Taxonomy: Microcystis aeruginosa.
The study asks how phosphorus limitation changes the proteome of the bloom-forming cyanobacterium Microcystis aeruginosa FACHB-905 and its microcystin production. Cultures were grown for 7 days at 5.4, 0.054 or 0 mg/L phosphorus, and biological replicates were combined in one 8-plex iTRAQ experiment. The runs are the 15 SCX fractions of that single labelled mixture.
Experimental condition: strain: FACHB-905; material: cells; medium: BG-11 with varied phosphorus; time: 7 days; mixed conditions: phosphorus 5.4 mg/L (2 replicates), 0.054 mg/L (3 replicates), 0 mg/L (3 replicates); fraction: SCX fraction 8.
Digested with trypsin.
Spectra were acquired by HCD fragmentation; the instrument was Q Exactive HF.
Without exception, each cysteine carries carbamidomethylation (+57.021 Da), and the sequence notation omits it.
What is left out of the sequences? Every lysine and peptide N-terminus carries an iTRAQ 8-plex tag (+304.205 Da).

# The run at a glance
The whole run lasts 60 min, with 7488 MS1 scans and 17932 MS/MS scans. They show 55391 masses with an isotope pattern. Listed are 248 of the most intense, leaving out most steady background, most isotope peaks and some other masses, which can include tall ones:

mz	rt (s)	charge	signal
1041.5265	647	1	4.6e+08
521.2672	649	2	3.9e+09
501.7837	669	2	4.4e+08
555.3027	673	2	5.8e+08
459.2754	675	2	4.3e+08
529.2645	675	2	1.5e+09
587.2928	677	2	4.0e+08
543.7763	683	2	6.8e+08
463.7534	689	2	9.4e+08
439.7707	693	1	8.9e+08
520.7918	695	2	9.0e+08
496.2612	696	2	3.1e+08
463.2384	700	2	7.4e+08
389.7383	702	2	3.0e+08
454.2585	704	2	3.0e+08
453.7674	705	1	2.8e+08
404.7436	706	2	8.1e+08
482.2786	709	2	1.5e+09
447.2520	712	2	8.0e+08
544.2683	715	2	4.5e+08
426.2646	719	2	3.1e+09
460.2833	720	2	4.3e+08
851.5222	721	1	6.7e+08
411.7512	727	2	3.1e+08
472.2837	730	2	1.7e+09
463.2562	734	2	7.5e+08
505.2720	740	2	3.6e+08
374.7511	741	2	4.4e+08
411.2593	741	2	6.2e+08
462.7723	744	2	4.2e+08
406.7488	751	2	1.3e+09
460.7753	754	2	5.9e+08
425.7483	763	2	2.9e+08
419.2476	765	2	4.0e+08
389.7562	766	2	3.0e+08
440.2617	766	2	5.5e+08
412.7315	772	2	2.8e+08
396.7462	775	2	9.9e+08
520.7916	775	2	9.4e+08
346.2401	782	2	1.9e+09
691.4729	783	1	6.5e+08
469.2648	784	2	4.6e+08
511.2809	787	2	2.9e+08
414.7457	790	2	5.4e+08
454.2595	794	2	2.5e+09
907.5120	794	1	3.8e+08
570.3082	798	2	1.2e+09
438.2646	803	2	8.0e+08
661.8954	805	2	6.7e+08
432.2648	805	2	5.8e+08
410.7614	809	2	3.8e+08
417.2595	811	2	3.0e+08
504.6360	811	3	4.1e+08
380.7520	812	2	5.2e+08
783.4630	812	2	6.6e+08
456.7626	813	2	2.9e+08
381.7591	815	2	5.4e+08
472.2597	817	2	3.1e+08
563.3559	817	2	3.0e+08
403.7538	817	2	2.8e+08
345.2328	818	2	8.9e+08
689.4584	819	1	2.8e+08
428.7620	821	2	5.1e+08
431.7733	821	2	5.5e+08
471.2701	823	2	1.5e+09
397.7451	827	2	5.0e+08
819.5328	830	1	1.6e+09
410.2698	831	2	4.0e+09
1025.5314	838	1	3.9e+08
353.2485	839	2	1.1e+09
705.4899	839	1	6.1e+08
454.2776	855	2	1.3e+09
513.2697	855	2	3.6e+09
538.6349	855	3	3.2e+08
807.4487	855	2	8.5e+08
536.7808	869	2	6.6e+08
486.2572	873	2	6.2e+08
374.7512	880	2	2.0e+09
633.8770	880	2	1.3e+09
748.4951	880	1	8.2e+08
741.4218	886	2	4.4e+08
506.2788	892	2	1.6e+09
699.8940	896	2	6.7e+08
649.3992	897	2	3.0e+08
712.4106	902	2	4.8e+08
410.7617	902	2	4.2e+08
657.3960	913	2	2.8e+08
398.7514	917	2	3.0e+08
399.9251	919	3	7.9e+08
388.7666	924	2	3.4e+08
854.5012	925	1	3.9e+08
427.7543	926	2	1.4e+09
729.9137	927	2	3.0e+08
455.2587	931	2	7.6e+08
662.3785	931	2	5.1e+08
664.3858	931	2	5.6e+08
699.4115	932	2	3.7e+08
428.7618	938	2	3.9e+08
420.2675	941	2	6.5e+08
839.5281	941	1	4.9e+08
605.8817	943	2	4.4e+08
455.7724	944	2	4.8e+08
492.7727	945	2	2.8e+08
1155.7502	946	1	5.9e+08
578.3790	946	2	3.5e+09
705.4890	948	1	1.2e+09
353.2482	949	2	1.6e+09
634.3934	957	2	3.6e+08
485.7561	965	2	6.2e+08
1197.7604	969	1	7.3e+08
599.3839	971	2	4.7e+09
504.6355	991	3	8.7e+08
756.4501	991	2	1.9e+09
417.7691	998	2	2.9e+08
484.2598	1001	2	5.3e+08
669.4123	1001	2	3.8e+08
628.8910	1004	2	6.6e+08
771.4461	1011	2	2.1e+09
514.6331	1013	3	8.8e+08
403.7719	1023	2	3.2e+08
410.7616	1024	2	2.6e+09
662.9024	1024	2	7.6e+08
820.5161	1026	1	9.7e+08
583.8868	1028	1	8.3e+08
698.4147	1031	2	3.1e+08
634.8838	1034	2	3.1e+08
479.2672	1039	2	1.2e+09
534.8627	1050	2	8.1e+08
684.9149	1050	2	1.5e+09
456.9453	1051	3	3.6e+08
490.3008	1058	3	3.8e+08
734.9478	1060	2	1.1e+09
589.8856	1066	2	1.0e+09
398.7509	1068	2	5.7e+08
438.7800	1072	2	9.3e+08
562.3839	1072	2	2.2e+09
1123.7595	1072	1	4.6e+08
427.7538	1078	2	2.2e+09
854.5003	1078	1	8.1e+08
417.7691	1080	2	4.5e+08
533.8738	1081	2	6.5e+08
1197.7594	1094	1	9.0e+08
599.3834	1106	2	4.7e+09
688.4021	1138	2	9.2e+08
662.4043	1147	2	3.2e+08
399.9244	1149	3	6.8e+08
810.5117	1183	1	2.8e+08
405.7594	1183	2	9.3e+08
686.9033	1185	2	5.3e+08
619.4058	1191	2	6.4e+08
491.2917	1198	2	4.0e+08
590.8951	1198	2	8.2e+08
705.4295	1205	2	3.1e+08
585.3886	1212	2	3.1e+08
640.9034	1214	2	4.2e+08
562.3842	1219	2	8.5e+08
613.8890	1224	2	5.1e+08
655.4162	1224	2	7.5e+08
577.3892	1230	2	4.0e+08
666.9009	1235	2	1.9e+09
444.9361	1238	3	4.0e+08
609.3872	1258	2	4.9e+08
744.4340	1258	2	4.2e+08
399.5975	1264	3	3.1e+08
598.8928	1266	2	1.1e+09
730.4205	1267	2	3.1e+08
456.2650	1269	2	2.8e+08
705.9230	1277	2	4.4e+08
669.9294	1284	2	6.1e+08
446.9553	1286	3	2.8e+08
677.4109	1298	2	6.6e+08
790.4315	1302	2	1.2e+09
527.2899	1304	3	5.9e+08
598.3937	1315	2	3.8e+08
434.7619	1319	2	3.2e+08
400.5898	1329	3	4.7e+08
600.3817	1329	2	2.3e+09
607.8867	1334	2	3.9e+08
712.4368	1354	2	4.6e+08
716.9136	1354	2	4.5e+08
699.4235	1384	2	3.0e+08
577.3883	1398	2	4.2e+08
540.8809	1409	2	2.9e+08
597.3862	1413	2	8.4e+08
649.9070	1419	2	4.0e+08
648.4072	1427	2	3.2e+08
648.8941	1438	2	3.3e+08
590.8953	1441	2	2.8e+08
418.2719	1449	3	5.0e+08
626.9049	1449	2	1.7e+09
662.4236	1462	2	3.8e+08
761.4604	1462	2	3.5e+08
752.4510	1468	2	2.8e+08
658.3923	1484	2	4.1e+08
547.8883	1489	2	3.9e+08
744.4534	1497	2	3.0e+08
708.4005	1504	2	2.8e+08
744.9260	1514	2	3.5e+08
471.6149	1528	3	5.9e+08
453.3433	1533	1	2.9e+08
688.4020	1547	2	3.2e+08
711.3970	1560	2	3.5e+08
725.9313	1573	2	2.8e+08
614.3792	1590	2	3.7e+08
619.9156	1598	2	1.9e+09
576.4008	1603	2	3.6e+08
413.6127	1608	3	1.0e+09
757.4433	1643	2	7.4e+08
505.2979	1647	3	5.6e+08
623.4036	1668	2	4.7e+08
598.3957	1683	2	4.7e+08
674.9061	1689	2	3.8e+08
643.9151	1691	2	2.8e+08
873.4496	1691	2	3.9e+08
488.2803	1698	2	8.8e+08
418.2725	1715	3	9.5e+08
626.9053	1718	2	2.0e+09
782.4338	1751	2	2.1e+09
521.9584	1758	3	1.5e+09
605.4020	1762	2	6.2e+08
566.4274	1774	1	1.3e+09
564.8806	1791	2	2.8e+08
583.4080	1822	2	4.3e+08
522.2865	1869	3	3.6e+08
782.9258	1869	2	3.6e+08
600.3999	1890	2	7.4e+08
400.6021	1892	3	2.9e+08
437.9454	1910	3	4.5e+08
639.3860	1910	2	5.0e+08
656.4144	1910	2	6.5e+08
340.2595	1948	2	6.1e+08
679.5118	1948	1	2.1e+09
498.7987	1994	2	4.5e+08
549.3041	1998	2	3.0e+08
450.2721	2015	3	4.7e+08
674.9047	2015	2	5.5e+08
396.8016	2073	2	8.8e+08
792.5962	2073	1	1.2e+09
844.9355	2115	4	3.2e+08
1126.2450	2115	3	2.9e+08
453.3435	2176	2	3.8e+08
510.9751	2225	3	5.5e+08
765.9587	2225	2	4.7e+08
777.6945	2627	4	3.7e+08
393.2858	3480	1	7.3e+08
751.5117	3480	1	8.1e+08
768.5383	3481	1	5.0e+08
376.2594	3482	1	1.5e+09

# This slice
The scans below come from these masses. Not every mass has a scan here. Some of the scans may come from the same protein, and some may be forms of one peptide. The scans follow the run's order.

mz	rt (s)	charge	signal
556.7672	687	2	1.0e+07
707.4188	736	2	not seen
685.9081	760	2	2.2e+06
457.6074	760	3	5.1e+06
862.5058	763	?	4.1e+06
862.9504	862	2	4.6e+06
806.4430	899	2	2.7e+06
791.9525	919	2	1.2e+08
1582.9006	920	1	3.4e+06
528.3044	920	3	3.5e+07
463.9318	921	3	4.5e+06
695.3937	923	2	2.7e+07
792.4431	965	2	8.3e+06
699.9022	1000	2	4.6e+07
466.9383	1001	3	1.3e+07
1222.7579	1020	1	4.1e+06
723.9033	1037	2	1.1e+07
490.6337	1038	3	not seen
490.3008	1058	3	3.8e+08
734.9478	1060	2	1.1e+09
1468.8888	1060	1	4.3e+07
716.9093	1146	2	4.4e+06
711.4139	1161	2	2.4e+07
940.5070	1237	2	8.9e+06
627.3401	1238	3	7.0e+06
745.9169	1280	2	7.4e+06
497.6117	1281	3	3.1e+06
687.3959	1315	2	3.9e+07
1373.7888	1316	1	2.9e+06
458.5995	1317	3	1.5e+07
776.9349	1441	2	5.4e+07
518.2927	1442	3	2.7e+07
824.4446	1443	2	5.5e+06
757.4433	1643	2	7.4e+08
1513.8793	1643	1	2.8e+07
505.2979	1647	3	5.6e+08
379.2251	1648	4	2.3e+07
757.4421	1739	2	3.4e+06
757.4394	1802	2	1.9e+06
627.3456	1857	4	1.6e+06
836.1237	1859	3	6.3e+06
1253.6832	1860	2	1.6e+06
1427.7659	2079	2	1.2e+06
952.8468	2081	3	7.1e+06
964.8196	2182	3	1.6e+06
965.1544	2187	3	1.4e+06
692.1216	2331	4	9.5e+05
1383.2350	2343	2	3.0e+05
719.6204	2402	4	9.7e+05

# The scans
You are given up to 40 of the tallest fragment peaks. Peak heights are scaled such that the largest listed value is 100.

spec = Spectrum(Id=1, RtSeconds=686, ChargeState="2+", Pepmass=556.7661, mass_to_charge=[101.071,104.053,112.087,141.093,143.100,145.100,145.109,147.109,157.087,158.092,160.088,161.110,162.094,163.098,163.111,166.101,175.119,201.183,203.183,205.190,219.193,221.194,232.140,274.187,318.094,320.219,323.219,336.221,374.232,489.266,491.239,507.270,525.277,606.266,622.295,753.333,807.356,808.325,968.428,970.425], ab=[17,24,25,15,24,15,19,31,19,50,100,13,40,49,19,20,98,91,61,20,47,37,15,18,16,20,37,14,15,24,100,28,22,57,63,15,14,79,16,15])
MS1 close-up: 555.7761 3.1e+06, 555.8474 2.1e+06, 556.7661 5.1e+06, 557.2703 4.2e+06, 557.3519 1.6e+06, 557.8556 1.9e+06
Leading candidate: SDDMQGR
Estimated probability: 95%
From: DNA-directed RNA polymerase subunit beta (rpoB, B0JGK6)
Annotation: 175.119 = y1, 232.140 = y2, 491.239 = y4, 606.266 = y5, 507.270 = b2, 622.295 = b3, 753.333 = b4, 158.092 = y1-NH3, 101.071 = immonium Q, 104.053 = immonium M, 112.087 = immonium R-NH3

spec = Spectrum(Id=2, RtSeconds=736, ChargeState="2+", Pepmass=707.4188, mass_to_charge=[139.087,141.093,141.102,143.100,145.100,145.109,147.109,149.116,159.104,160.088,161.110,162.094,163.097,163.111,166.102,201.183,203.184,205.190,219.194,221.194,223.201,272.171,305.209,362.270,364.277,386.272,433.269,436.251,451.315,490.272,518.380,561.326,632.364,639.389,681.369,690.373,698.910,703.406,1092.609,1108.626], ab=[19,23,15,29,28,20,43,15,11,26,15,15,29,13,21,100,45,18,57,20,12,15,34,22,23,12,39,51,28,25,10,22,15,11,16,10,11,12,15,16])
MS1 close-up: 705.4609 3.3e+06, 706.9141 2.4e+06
Leading candidate: QQAAATSK at M+1
Estimated probability: 70%
Close rivals: none of these (30%)
From: DUF6398 domain-containing protein (MAE_11940, B0JSX2), if the peptide is right
Annotation: 451.315 = y1, 639.389 = y3, 433.269 = b1, 561.326 = b2, 632.364 = b3, 703.406 = b4, 305.209 = intact tag

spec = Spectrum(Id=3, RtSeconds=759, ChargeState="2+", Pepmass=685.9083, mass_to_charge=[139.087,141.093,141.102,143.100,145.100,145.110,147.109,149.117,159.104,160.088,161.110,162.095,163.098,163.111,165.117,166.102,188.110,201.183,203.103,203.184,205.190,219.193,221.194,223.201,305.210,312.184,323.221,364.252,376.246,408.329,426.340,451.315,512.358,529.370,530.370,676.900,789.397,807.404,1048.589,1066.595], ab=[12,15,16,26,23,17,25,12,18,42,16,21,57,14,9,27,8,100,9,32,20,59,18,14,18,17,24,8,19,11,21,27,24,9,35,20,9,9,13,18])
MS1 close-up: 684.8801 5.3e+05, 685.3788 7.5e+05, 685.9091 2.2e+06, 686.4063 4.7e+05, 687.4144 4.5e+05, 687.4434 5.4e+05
Leading candidate: SATENLK
Estimated probability: 90%
From: D-fructose 1,6-bisphosphatase class 2/sedoheptulose 1,7-bisphosphatase (MAE_30020, B0JKN5)
Annotation: 451.315 = y1, 807.404 = b5, 789.397 = b5-H2O, 364.252 = a1, 676.900 = p-H2O^2+

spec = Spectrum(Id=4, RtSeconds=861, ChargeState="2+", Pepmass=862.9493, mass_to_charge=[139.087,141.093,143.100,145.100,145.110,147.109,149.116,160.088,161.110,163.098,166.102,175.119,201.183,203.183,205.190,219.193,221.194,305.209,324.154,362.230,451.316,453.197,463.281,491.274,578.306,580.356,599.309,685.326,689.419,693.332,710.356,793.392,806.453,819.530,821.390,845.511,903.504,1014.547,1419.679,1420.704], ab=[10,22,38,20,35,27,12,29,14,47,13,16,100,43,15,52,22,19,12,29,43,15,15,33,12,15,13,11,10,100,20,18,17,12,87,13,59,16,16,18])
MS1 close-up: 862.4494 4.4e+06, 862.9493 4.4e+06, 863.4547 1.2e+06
Leading candidate: GESDQPPEEK at M+1
Estimated probability: 99%
From: DNA-directed RNA polymerase subunit beta (rpoB, B0JGK6)
Annotation: 451.316 = y1, 580.356 = y2, 806.453 = y4, 903.504 = y5, 362.230 = b1, 491.274 = b2, 578.306 = b3, 693.332 = b4, 821.390 = b5, 463.281 = a2, 793.392 = a5, 324.154 = int(PPE), 453.197 = int(PPEE), 305.209 = intact tag

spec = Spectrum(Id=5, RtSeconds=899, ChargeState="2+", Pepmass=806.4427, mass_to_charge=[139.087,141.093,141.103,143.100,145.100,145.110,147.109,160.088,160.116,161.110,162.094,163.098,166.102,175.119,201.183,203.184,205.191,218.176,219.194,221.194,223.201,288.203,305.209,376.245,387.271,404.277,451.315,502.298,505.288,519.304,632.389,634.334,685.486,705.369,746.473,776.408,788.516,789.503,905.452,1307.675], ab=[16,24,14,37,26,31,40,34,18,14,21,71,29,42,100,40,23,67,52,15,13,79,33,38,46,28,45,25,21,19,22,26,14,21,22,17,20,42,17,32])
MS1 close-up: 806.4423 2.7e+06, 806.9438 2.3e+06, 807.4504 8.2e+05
Leading candidate: AQ[Deamidated]EAAEQQK
Estimated probability: 90%
From: Molybdopterin biosynthesis protein (moeB, B0JLR4)
Annotation: 451.315 = y1, 376.245 = b1, 505.288 = b2, 634.334 = b3, 705.369 = b4, 776.408 = b5, 905.452 = b6, 305.209 = intact tag

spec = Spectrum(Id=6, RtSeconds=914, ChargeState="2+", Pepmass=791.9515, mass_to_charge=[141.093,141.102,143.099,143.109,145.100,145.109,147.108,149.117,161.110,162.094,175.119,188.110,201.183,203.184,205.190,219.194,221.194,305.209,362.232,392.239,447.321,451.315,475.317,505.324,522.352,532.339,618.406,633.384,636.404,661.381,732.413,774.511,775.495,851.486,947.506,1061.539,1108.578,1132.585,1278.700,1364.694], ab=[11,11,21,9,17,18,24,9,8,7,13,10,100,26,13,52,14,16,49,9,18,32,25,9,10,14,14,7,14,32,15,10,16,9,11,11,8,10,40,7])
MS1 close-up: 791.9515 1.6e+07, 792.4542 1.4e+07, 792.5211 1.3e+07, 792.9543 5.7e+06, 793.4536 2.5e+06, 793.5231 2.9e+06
Leading candidate: GLGEASQNAK
Estimated probability: 99%
From: Large ribosomal subunit protein uL5 (rplE, B0JHZ1)
Annotation: 451.315 = y1, 522.352 = y2, 636.404 = y3, 851.486 = y5, 1108.578 = y8, 362.232 = b1, 475.317 = b2, 532.339 = b3, 661.381 = b4, 732.413 = b5, 947.506 = b7, 1061.539 = b8, 1132.585 = b9, 505.324 = y2-NH3, 447.321 = a2, 633.384 = a4, 305.209 = intact tag

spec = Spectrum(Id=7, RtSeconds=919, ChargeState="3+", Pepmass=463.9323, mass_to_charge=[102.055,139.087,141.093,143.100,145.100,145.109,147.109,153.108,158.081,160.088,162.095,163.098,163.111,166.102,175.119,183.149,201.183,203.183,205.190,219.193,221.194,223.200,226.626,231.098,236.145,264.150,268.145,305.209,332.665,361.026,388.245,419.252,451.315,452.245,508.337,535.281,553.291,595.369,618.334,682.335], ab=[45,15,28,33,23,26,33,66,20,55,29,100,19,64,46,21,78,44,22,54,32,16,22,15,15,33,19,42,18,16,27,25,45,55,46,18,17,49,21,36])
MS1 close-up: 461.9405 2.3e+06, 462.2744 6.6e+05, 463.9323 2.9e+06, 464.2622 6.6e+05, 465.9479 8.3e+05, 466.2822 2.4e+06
Leading candidate: M[Oxidation]TELSGK
Estimated probability: 95%
From: Photosystem I reaction center subunit II (psaD, B0JH00)
Annotation: 451.315 = y1, 508.337 = y2, 595.369 = y3, 419.252 = y5^2+, 452.245 = b1, 553.291 = b2, 682.335 = b3, 535.281 = b2-H2O, 618.334 = b3-CH4SO, 102.055 = immonium E, 305.209 = intact tag

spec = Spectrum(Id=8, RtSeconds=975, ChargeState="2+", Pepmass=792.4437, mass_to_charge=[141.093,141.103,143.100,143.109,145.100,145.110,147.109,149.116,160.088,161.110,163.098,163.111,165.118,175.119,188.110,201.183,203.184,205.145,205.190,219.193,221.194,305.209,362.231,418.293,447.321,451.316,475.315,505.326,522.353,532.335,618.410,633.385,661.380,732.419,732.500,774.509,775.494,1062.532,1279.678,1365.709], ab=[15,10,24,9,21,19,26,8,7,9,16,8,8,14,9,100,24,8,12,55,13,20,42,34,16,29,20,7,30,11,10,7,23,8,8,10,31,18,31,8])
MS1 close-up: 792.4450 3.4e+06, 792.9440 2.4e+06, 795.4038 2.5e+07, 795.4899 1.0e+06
Compared with scan 6, the neutral mass is about 0.98 Da heavier. Shared peaks include that scan's b1, b2, b3, b4, b5, y1 and y2. Moved by the same mass: that scan's b8 to 1062.532.
Leading candidate: GLGEASQN[Deamidated]AK
Estimated probability: 80%
Close rivals: GLGEASQ[Deamidated]NAK (20%)
From: Large ribosomal subunit protein uL5 (rplE, B0JHZ1)
Annotation, taking the likeliest candidate: 451.316 = y1, 522.353 = y2, 362.231 = b1, 475.315 = b2, 532.335 = b3, 661.380 = b4, 732.419 = b5, 1062.532 = b8, 505.326 = y2-NH3, 447.321 = a2, 633.385 = a4, 305.209 = intact tag

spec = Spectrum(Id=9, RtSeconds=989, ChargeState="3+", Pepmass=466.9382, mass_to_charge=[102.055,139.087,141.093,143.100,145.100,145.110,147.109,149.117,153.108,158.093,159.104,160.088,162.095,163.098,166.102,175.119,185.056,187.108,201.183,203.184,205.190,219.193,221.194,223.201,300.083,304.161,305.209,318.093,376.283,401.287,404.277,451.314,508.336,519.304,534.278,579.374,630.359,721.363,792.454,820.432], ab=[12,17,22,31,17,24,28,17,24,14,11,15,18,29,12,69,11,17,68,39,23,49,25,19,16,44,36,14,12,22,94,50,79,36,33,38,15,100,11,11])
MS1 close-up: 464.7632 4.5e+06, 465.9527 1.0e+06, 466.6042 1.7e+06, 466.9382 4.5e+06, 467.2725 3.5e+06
Leading candidate: VN[Deamidated]SDVAGK
Estimated probability: 99%
From: Cytochrome B6 (MAE_22005, B3DF92)
Annotation: 451.314 = y1, 508.336 = y2, 579.374 = y3, 404.277 = b1, 519.304 = b2, 721.363 = b4, 820.432 = b5, 376.283 = a1, 300.083 = int(N[Deamidated]SD-H2O), 318.093 = int(N[Deamidated]SD), 305.209 = intact tag

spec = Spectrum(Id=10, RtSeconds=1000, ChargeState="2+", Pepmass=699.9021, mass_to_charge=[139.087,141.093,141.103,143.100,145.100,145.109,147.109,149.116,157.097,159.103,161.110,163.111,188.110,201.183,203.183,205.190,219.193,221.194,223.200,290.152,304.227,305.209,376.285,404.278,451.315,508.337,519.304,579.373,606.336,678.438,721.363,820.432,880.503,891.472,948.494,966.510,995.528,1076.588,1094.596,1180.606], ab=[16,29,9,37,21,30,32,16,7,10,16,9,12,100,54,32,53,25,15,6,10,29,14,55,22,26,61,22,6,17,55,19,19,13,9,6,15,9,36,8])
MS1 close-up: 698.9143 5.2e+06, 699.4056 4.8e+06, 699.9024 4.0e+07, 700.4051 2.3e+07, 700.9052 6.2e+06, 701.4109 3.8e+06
The same neutral mass as scan 9, in a different charge state and at about the same time. The peaks in common include scan 9's b1, b2, b4, b5, y1, y2 and y3.
Leading candidate: VN[Deamidated]SDVAGK
Estimated probability: 99%
From: Cytochrome B6 (MAE_22005, B3DF92)
Annotation: 451.315 = y1, 508.337 = y2, 579.373 = y3, 678.438 = y4, 880.503 = y6, 995.528 = y7, 404.278 = b1, 519.304 = b2, 606.336 = b3, 721.363 = b4, 820.432 = b5, 891.472 = b6, 948.494 = b7, 376.285 = a1, 305.209 = intact tag

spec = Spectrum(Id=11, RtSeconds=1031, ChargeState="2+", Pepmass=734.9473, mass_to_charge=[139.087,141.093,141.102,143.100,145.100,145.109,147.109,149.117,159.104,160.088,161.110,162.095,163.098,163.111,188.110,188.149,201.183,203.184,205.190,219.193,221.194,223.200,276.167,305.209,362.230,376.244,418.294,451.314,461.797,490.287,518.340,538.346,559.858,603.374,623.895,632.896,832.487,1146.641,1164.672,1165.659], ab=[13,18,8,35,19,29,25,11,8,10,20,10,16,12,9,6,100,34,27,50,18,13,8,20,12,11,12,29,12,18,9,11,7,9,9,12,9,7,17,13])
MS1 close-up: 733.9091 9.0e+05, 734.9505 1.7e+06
Leading candidate: GQLTQVSK
Estimated probability: 90%
From: Fructose-1,6-bisphosphate aldolase (fbaA, B0JLP5)
Annotation: 451.314 = y1, 538.346 = y2, 362.230 = b1, 490.287 = b2, 603.374 = b3, 832.487 = b5, 305.209 = intact tag

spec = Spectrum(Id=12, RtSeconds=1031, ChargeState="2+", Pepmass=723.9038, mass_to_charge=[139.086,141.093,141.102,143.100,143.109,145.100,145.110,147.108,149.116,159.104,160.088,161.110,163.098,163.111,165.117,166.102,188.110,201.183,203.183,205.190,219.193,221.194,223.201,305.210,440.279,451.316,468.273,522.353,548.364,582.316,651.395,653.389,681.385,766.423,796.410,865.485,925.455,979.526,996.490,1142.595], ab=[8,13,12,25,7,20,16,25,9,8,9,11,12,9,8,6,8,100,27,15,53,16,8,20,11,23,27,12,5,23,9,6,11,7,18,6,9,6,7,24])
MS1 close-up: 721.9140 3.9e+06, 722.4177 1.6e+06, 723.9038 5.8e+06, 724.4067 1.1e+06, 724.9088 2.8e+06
Leading candidate: YNVDEAK
Estimated probability: 95%
From: DNA-directed RNA polymerase subunit beta (rpoB, B0JGK6)
Annotation: 451.316 = y1, 522.353 = y2, 651.395 = y3, 766.423 = y4, 865.485 = y5, 979.526 = y6, 468.273 = b1, 582.316 = b2, 681.385 = b3, 796.410 = b4, 925.455 = b5, 996.490 = b6, 440.279 = a1, 653.389 = a3, 305.210 = intact tag

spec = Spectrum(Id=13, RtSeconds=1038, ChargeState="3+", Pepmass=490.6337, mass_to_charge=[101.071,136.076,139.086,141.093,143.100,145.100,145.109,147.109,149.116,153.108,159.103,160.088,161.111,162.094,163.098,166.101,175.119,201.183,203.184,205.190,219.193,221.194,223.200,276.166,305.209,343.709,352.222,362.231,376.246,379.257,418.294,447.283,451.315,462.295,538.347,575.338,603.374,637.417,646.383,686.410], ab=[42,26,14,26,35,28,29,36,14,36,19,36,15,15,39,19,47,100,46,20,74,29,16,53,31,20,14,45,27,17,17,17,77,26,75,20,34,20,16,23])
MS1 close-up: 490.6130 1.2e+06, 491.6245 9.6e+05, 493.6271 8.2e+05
Leading candidate: GQLTQVSK at M+1
Estimated probability: 95%
From: Fructose-1,6-bisphosphate aldolase (fbaA, B0JLP5)
Annotation: 451.315 = y1, 538.347 = y2, 637.417 = y3, 362.231 = b1, 603.374 = b3, 686.410 = b4-H2O, 462.295 = a2, 101.071 = immonium Q, 305.209 = intact tag

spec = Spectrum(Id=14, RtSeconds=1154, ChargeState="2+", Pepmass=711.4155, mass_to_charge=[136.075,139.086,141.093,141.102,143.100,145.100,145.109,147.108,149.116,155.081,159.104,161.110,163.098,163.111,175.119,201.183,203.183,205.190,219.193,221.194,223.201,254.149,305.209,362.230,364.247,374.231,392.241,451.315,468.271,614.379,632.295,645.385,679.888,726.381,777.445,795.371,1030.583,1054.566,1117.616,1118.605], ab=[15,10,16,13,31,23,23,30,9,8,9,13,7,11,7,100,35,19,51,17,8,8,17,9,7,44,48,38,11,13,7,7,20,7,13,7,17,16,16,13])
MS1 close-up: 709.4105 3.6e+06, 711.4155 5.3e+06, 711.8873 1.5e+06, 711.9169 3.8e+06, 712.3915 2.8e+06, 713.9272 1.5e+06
Leading candidate: SPGVYYK
Estimated probability: 95%
From: DNA-directed RNA polymerase subunit beta (rpoB, B0JGK6)
Annotation: 451.315 = y1, 614.379 = y2, 777.445 = y3, 1030.583 = y6, 392.241 = b1, 645.385 = b4, 364.247 = a1, 254.149 = int(PGV), 136.075 = immonium Y, 305.209 = intact tag

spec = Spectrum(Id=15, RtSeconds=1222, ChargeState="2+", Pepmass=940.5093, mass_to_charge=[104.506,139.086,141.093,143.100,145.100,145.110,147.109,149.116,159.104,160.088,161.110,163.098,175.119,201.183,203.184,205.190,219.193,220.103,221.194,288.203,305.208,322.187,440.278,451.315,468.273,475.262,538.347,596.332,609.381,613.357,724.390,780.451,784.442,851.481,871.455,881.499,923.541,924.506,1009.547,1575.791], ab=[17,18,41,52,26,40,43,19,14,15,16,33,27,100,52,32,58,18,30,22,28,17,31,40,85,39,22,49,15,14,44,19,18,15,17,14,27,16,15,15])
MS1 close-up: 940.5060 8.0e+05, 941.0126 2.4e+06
Leading candidate: YQQFGTAGNASK
Estimated probability: 99%
From: Fructose-1,6-bisphosphate aldolase (fbaA, B0JLP5)
Annotation: 451.315 = y1, 538.347 = y2, 609.381 = y3, 780.451 = y5, 851.481 = y6, 1009.547 = y8, 468.273 = b1, 596.332 = b2, 724.390 = b3, 871.455 = b4, 440.278 = a1, 305.208 = intact tag

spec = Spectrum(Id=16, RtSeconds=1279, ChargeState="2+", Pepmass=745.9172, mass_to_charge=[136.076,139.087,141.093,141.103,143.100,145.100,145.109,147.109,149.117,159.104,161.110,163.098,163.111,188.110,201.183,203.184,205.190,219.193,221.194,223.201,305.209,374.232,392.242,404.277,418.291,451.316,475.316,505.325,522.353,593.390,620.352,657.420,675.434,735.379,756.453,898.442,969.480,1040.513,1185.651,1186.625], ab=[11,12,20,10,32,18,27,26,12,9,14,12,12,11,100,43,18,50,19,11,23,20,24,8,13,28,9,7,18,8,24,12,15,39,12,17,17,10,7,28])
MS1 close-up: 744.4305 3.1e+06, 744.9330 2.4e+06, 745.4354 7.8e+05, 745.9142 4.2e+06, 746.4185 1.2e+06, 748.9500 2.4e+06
Leading candidate: SLDDYAAK
Estimated probability: 99%
From: Fructose-1,6-bisphosphate aldolase (fbaA, B0JLP5)
Annotation: 451.316 = y1, 522.353 = y2, 593.390 = y3, 756.453 = y4, 392.242 = b1, 505.325 = b2, 620.352 = b3, 735.379 = b4, 898.442 = b5, 969.480 = b6, 1040.513 = b7, 136.076 = immonium Y, 305.209 = intact tag

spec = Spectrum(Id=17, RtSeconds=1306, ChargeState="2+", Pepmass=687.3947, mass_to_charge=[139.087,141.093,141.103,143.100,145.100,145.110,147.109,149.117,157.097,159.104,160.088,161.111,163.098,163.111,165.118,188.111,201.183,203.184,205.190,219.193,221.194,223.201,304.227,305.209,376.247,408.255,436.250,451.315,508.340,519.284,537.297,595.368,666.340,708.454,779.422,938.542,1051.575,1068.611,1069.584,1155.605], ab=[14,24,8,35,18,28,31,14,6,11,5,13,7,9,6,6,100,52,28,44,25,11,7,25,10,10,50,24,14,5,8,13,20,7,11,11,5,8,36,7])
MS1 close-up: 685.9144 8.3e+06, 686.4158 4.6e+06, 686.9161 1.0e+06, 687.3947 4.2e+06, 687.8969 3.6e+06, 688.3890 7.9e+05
Compared with scan 7, this peptide measures about 16.00 Da lighter. Shared peaks include scan 7's y1, y2 and y3. Moved by the same mass: that scan's b1 to 436.250, b2 to 537.297, b3 to 666.340.
Leading candidate: MTELSGK
Estimated probability: 95%
From: Photosystem I reaction center subunit II (psaD, B0JH00)
Annotation: 451.315 = y1, 508.340 = y2, 595.368 = y3, 708.454 = y4, 938.542 = y6, 436.250 = b1, 537.297 = b2, 666.340 = b3, 779.422 = b4, 519.284 = b2-H2O, 408.255 = a1, 305.209 = intact tag

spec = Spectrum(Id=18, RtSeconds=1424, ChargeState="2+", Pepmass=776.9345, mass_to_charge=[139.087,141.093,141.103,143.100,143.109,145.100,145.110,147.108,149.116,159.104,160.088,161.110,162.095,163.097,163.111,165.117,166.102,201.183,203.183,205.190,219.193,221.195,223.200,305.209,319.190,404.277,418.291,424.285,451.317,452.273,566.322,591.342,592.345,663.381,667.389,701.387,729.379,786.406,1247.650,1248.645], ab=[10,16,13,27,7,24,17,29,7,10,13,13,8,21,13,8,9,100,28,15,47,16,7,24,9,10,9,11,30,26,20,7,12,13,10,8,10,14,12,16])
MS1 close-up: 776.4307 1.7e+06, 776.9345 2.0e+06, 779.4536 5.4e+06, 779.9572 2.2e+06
Leading candidate: FNYGVSEK at M+1
Estimated probability: 99%
From: Small ribosomal subunit protein uS4 (rpsD, B0JLP1)
Annotation: 451.317 = y1, 667.389 = y3, 566.322 = b2, 729.379 = b3, 786.406 = b4, 424.285 = a1, 701.387 = a3, 305.209 = intact tag

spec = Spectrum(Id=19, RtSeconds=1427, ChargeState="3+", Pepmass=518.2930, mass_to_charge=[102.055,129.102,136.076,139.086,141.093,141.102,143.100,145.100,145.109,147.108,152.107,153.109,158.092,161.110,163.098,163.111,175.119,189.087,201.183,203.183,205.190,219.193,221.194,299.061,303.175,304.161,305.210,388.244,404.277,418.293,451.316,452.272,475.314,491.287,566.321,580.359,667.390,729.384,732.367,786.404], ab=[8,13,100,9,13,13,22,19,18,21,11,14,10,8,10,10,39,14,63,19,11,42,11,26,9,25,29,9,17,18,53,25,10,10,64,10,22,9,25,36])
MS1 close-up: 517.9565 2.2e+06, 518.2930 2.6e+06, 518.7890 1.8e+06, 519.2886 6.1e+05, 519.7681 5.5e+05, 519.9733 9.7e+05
Leading candidate: FNYGVSEK at M+1
Estimated probability: 99%
From: Small ribosomal subunit protein uS4 (rpsD, B0JLP1)
Annotation: 451.316 = y1, 580.359 = y2, 667.390 = y3, 566.321 = b2, 729.384 = b3, 786.404 = b4, 102.055 = immonium E, 136.076 = immonium Y, 305.210 = intact tag

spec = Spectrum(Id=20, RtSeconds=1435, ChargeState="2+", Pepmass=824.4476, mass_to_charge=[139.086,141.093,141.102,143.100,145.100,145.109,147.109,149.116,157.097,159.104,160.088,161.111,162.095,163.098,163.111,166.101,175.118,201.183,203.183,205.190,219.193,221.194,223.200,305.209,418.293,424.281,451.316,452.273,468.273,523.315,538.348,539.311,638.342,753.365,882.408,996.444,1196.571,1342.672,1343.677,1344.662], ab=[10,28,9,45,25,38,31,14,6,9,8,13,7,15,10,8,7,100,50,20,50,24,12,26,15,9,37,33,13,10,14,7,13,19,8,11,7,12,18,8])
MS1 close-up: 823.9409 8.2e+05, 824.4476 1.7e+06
Leading candidate: FADDENLSK at M+1
Estimated probability: 99%
From: magnesium chelatase (chlH, B0JKC5)
Annotation: 451.316 = y1, 538.348 = y2, 452.273 = b1, 523.315 = b2, 638.342 = b3, 753.365 = b4, 882.408 = b5, 996.444 = b6, 1196.571 = b8, 424.281 = a1, 305.209 = intact tag

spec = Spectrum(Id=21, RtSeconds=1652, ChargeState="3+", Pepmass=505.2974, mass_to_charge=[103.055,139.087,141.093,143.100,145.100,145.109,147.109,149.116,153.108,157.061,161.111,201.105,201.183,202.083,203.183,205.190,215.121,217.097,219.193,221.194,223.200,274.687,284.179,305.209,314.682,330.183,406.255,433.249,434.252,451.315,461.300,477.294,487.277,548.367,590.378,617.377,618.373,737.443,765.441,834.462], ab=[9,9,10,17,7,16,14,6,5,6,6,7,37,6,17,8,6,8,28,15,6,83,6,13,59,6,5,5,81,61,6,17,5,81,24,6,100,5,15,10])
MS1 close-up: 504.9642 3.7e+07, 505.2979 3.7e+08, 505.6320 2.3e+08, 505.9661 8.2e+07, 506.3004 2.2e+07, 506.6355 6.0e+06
Leading candidate: EALFSNPK
Estimated probability: 98%
From: Fructose-1,6-bisphosphate aldolase (fbaA, B0JLP5)
Annotation: 451.315 = y1, 548.367 = y2, 274.687 = y2^2+, 434.252 = b1, 618.373 = b3, 765.441 = b4, 487.277 = b2-H2O, 834.462 = b5-H2O, 406.255 = a1, 477.294 = a2, 590.378 = a3, 737.443 = a4, 305.209 = intact tag

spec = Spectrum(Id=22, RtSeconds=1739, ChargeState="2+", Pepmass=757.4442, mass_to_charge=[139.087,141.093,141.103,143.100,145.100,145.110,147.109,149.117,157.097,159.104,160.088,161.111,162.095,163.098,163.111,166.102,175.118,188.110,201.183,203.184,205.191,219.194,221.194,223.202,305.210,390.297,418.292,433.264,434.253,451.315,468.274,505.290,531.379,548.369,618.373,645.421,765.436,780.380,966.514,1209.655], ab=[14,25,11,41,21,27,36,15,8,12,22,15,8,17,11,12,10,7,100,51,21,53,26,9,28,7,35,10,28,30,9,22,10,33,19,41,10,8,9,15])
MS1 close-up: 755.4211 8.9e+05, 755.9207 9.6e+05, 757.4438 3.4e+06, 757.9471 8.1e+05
The same neutral mass as scan 21, at another charge. Recurring here: that scan's b1, b3, b4, y1 and y2.
Leading candidate: EALFSNPK
Estimated probability: 99%
From: Fructose-1,6-bisphosphate aldolase (fbaA, B0JLP5)
Annotation: 451.315 = y1, 548.369 = y2, 434.253 = b1, 505.290 = b2, 618.373 = b3, 765.436 = b4, 966.514 = b6, 305.210 = intact tag

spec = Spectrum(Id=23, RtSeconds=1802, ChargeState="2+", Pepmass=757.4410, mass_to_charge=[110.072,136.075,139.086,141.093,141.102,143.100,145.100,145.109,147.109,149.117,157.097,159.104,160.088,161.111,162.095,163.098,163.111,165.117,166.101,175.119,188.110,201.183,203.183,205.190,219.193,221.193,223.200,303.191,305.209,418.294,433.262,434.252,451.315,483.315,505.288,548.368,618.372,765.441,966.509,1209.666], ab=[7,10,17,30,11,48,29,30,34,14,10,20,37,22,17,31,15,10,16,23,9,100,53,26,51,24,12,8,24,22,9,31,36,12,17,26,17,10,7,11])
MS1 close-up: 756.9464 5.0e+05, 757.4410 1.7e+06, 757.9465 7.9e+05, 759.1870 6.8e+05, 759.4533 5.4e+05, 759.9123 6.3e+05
The same neutral mass as scan 21, at another charge, but 3 min later. The peaks in common include scan 21's b1, b3, b4, y1 and y2.
Leading candidate: EALFSNPK
Estimated probability: 99%
From: Fructose-1,6-bisphosphate aldolase (fbaA, B0JLP5)
Annotation: 451.315 = y1, 548.368 = y2, 434.252 = b1, 505.288 = b2, 618.372 = b3, 765.441 = b4, 966.509 = b6, 305.209 = intact tag

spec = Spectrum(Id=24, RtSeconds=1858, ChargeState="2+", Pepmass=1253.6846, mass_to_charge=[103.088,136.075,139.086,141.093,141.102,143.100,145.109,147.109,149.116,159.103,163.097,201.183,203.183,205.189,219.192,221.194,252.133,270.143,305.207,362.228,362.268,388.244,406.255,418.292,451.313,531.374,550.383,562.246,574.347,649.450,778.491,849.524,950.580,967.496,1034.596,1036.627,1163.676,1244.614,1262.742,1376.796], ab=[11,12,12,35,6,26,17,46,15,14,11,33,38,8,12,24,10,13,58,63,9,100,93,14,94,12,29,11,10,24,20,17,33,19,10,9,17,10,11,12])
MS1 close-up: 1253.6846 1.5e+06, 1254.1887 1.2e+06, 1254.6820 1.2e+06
Leading candidate: TPATYEYNVNVTAEVVK
Estimated probability: 99%
From: Fructose-1,6-bisphosphate aldolase (fbaA, B0JLP5)
Annotation: 451.313 = y1, 550.383 = y2, 649.450 = y3, 778.491 = y4, 849.524 = y5, 950.580 = y6, 1163.676 = y8, 1262.742 = y9, 1376.796 = y10, 406.255 = b1, 574.347 = b3, 967.496 = b6, 1244.614 = b8, 252.133 = int(PAT-H2O), 270.143 = int(PAT), 562.246 = int(PATYE), 136.075 = immonium Y

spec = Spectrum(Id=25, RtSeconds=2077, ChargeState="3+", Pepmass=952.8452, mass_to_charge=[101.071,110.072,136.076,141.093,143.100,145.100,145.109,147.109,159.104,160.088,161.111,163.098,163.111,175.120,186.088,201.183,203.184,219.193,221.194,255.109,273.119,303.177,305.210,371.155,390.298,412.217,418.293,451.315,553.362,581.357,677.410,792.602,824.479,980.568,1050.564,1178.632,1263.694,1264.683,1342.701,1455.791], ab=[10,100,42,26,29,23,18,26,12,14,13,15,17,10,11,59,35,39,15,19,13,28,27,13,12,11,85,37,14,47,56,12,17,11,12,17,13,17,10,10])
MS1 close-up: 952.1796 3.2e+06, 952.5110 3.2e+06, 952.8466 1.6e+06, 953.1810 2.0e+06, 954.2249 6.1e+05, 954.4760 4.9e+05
Leading candidate: IYPSGEVQYLHPADGVFPEK at M+2
Estimated probability: 90%
From: Photosystem I reaction center subunit II (psaD, B0JH00)
Annotation: 451.315 = y1, 677.410 = y3, 824.479 = y4, 980.568 = y6, 1263.694 = y9, 418.293 = b1, 581.357 = b2, 1050.564 = b7, 1178.632 = b8, 390.298 = a1, 553.362 = a2, 371.155 = int(PSGE), 101.071 = immonium Q, 110.072 = immonium H, 136.076 = immonium Y, 305.210 = intact tag

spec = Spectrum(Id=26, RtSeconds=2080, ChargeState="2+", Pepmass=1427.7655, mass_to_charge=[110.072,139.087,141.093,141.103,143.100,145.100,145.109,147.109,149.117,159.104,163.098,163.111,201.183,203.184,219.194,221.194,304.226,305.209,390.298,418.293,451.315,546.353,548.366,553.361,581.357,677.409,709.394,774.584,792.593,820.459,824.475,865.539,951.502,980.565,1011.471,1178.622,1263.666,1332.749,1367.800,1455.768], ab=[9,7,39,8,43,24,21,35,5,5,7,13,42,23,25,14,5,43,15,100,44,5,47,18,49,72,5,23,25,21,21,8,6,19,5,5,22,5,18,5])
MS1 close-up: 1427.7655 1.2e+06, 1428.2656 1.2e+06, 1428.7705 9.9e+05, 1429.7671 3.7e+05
Leading candidate: IYPSGEVQYLHPADGVFPEK
Estimated probability: 90%
From: Photosystem I reaction center subunit II (psaD, B0JH00)
Annotation: 451.315 = y1, 677.409 = y3, 824.475 = y4, 980.565 = y6, 418.293 = b1, 581.357 = b2, 951.502 = b6, 1178.622 = b8, 390.298 = a1, 553.361 = a2, 110.072 = immonium H, 305.209 = intact tag

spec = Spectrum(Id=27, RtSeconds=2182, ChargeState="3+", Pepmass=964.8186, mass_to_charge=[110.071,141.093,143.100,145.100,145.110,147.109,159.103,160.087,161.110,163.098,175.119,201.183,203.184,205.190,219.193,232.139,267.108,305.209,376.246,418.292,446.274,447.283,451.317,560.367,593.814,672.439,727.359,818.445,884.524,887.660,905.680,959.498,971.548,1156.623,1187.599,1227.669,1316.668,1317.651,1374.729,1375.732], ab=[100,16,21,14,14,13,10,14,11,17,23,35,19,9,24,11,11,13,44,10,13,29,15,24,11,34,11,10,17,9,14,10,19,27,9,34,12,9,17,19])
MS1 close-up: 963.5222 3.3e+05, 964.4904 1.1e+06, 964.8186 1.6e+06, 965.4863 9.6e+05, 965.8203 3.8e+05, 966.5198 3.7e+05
Leading candidate: AALSM[Oxidation]NDLDEHFAGQSPDLLTIGR at M+1
Estimated probability: 90%
Close rivals: AALSM[Oxidation]N[Deamidated]DLDEHFAGQSPDLLTIGR (10%)
From: Polysaccharide deacetylase family protein (MAE_49260, B0JW05)
Annotation, taking the likeliest candidate: 175.119 = y1, 232.139 = y2, 446.274 = y4, 672.439 = y6, 884.524 = y8, 971.548 = y9, 1156.623 = y11, 1227.669 = y12, 1374.729 = y13, 376.246 = b1, 447.283 = b2, 560.367 = b3, 267.108 = int(EH), 110.071 = immonium H, 305.209 = intact tag, 1375.732 = y13 isotope

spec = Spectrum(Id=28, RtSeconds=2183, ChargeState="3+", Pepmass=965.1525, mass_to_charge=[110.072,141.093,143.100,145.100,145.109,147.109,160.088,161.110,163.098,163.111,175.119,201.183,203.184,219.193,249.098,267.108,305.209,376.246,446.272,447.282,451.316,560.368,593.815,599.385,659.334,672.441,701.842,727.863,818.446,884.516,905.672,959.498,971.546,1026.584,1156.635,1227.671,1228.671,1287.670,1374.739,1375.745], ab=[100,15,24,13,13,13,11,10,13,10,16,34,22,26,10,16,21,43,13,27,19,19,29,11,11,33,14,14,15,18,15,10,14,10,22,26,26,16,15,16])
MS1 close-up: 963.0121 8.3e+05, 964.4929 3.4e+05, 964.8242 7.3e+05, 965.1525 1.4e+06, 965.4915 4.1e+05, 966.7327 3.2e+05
Leading candidate: AALSM[Oxidation]NDLDEHFAGQSPDLLTIGR at M+2
Estimated probability: 80%
Close rivals: AALSM[Oxidation]N[Deamidated]DLDEHFAGQSPDLLTIGR at M+1 (10%)
From: Polysaccharide deacetylase family protein (MAE_49260, B0JW05)
Annotation, taking the likeliest candidate: 175.119 = y1, 446.272 = y4, 672.441 = y6, 884.516 = y8, 971.546 = y9, 1156.635 = y11, 1227.671 = y12, 1374.739 = y13, 376.246 = b1, 447.282 = b2, 560.368 = b3, 249.098 = int(EH-H2O), 267.108 = int(EH), 110.072 = immonium H, 1228.671 = y12 isotope, 1375.745 = y13 isotope

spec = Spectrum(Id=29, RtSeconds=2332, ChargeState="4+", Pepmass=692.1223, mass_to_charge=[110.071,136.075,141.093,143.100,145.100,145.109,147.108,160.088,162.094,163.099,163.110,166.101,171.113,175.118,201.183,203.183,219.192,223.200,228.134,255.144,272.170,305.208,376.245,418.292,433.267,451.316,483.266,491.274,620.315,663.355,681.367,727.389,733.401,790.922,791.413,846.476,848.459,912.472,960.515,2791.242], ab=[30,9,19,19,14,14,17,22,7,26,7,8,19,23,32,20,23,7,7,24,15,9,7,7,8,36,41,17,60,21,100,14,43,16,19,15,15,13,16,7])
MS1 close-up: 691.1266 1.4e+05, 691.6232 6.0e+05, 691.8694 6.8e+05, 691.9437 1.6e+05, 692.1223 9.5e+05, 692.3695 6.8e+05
Leading candidate: GEEILNLGAN[Deamidated]HQLEFIPTPNPR at M+1
Estimated probability: 70%
Close rivals: GEEILNLGANHQLEFIPTPNPR at M+2 (15%); GEEILNLGANHQ[Deamidated]LEFIPTPNPR at M+1 (5%); none of these (10%)
From: Flavoprotein (MAE_61610, B0JKC9)
Annotation, taking the likeliest candidate: 175.118 = y1, 272.170 = y2, 483.266 = y4, 681.367 = y6, 491.274 = b2, 620.315 = b3, 733.401 = b4, 846.476 = b5, 791.413 = b12^2+, 912.472 = b14^2+, 255.144 = y2-NH3, 663.355 = y6-H2O, 171.113 = int(LG), 228.134 = int(LN), 110.071 = immonium H

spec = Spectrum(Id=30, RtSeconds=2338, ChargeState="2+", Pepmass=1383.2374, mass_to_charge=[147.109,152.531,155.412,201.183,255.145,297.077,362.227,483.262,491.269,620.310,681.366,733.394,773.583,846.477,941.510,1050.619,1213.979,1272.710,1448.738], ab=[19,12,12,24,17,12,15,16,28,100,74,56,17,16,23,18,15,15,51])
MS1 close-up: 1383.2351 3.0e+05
Leading candidate: GEEILNLGANHQLEFIPTPNPR at M+2
Estimated probability: 70%
Close rivals: GEEILNLGAN[Deamidated]HQLEFIPTPNPR at M+1 (15%); none of these (15%)
From: Flavoprotein (MAE_61610, B0JKC9)
Annotation, taking the likeliest candidate: 483.262 = y4, 681.366 = y6, 941.510 = y8, 1448.738 = y12, 362.227 = b1, 491.269 = b2, 620.310 = b3, 733.394 = b4, 846.477 = b5, 255.145 = y2-NH3

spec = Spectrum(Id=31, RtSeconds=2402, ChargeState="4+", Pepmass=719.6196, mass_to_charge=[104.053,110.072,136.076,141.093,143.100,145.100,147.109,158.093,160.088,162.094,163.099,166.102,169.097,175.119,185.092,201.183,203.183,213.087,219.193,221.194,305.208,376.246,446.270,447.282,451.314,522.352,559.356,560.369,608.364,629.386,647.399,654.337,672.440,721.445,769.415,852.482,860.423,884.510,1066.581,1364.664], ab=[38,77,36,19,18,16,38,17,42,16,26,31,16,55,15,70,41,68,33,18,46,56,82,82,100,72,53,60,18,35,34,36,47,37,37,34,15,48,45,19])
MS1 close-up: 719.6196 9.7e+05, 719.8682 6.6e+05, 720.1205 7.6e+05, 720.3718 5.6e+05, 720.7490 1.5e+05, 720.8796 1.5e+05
Leading candidate: AALSMNDLDEHFAGQSPDLLTIGR
Estimated probability: 90%
From: Polysaccharide deacetylase family protein (MAE_49260, B0JW05)
Annotation: 175.119 = y1, 446.270 = y4, 559.356 = y5, 672.440 = y6, 884.510 = y8, 376.246 = b1, 447.282 = b2, 560.369 = b3, 647.399 = b4, 1364.664 = b10, 860.423 = b13^2+, 158.093 = y1-NH3, 629.386 = b4-H2O, 185.092 = int(SP), 213.087 = int(PD), 104.053 = immonium M, 110.072 = immonium H

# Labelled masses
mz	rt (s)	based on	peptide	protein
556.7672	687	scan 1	SDDMQGR	rpoB
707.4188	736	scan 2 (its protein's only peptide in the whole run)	QQAAATSK at M+1 (uncertain)	DUF6398 domain-containing protein (B0JSX2), if the peptide is right (rests on one peptide)
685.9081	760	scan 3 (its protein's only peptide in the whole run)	SATENLK	MAE_30020 (rests on one peptide)
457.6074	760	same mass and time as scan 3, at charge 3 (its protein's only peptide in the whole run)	SATENLK	MAE_30020 (rests on one peptide)
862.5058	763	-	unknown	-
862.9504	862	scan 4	GESDQPPEEK at M+1	rpoB
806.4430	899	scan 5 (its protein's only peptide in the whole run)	AQ[Deamidated]EAAEQQK	moeB (rests on one peptide)
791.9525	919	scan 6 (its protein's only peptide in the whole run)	GLGEASQNAK	rplE (rests on one peptide)
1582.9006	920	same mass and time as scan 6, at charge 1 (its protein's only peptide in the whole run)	GLGEASQNAK	rplE (rests on one peptide)
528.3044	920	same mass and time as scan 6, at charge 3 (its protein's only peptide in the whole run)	GLGEASQNAK	rplE (rests on one peptide)
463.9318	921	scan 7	M[Oxidation]TELSGK	psaD
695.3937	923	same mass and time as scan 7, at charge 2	M[Oxidation]TELSGK	psaD
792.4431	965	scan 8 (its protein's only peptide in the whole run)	GLGEASQN[Deamidated]AK (site uncertain)	rplE (rests on one peptide)
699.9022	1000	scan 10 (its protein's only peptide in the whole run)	VN[Deamidated]SDVAGK	Cytochrome B6 (B3DF92) (rests on one peptide)
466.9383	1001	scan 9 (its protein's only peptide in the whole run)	VN[Deamidated]SDVAGK	Cytochrome B6 (B3DF92) (rests on one peptide)
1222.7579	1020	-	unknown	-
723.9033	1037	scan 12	YNVDEAK	rpoB
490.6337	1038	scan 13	GQLTQVSK at M+1	fbaA
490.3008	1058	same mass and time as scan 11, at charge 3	GQLTQVSK	fbaA
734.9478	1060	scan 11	GQLTQVSK	fbaA
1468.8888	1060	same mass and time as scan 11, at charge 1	GQLTQVSK	fbaA
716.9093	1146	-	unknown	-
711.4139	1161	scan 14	SPGVYYK	rpoB
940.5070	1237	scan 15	YQQFGTAGNASK	fbaA
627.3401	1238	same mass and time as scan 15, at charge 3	YQQFGTAGNASK	fbaA
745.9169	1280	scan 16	SLDDYAAK	fbaA
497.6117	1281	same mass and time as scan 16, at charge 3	SLDDYAAK	fbaA
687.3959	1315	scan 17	MTELSGK	psaD
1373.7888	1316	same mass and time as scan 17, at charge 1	MTELSGK	psaD
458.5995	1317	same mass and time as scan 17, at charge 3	MTELSGK	psaD
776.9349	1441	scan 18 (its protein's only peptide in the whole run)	FNYGVSEK at M+1	rpsD (rests on one peptide)
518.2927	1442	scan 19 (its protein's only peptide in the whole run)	FNYGVSEK at M+1	rpsD (rests on one peptide)
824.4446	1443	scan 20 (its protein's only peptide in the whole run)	FADDENLSK at M+1	chlH (rests on one peptide)
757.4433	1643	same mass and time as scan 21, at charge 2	EALFSNPK	fbaA
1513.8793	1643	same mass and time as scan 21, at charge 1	EALFSNPK	fbaA
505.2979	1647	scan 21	EALFSNPK	fbaA
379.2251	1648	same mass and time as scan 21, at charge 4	EALFSNPK	fbaA
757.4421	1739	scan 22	EALFSNPK	fbaA
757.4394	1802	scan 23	EALFSNPK	fbaA
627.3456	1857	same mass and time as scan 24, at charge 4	TPATYEYNVNVTAEVVK	fbaA
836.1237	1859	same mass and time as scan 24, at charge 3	TPATYEYNVNVTAEVVK	fbaA
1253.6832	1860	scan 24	TPATYEYNVNVTAEVVK	fbaA
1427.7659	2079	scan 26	IYPSGEVQYLHPADGVFPEK	psaD
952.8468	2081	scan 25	IYPSGEVQYLHPADGVFPEK at M+2	psaD
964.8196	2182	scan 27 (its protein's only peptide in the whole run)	AALSM[Oxidation]NDLDEHFAGQSPDLLTIGR at M+1	Polysaccharide deacetylase family protein (B0JW05) (rests on one peptide)
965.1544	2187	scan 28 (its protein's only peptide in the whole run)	AALSM[Oxidation]NDLDEHFAGQSPDLLTIGR at M+2 (uncertain)	Polysaccharide deacetylase family protein (B0JW05) (rests on one peptide)
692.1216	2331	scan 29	GEEILNLGAN[Deamidated]HQLEFIPTPNPR at M+1 (uncertain)	Flavoprotein (B0JKC9)
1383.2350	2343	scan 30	GEEILNLGANHQLEFIPTPNPR at M+2 (uncertain)	Flavoprotein (B0JKC9)
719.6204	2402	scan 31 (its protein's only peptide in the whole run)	AALSMNDLDEHFAGQSPDLLTIGR	Polysaccharide deacetylase family protein (B0JW05) (rests on one peptide)

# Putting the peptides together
- Scans 1, 4, 12 and 14: 4 peptides of DNA-directed RNA polymerase subunit beta (rpoB, B0JGK6). These scans cover residues 69-75, 134-140, 755-764 and 1020-1026 of its 1111 residues.
- Scans 7, 17, 25 and 26: 2 peptides of Photosystem I reaction center subunit II (psaD, B0JH00). These scans cover residues 1-7 and 88-107 of its 141 residues.
- Scans 11, 13, 15, 16, 21, 22, 23 and 24: 5 peptides of Fructose-1,6-bisphosphate aldolase (fbaA, B0JLP5). These scans cover residues 114-130, 290-297, 320-331, 336-343 and 347-354 of its 359 residues.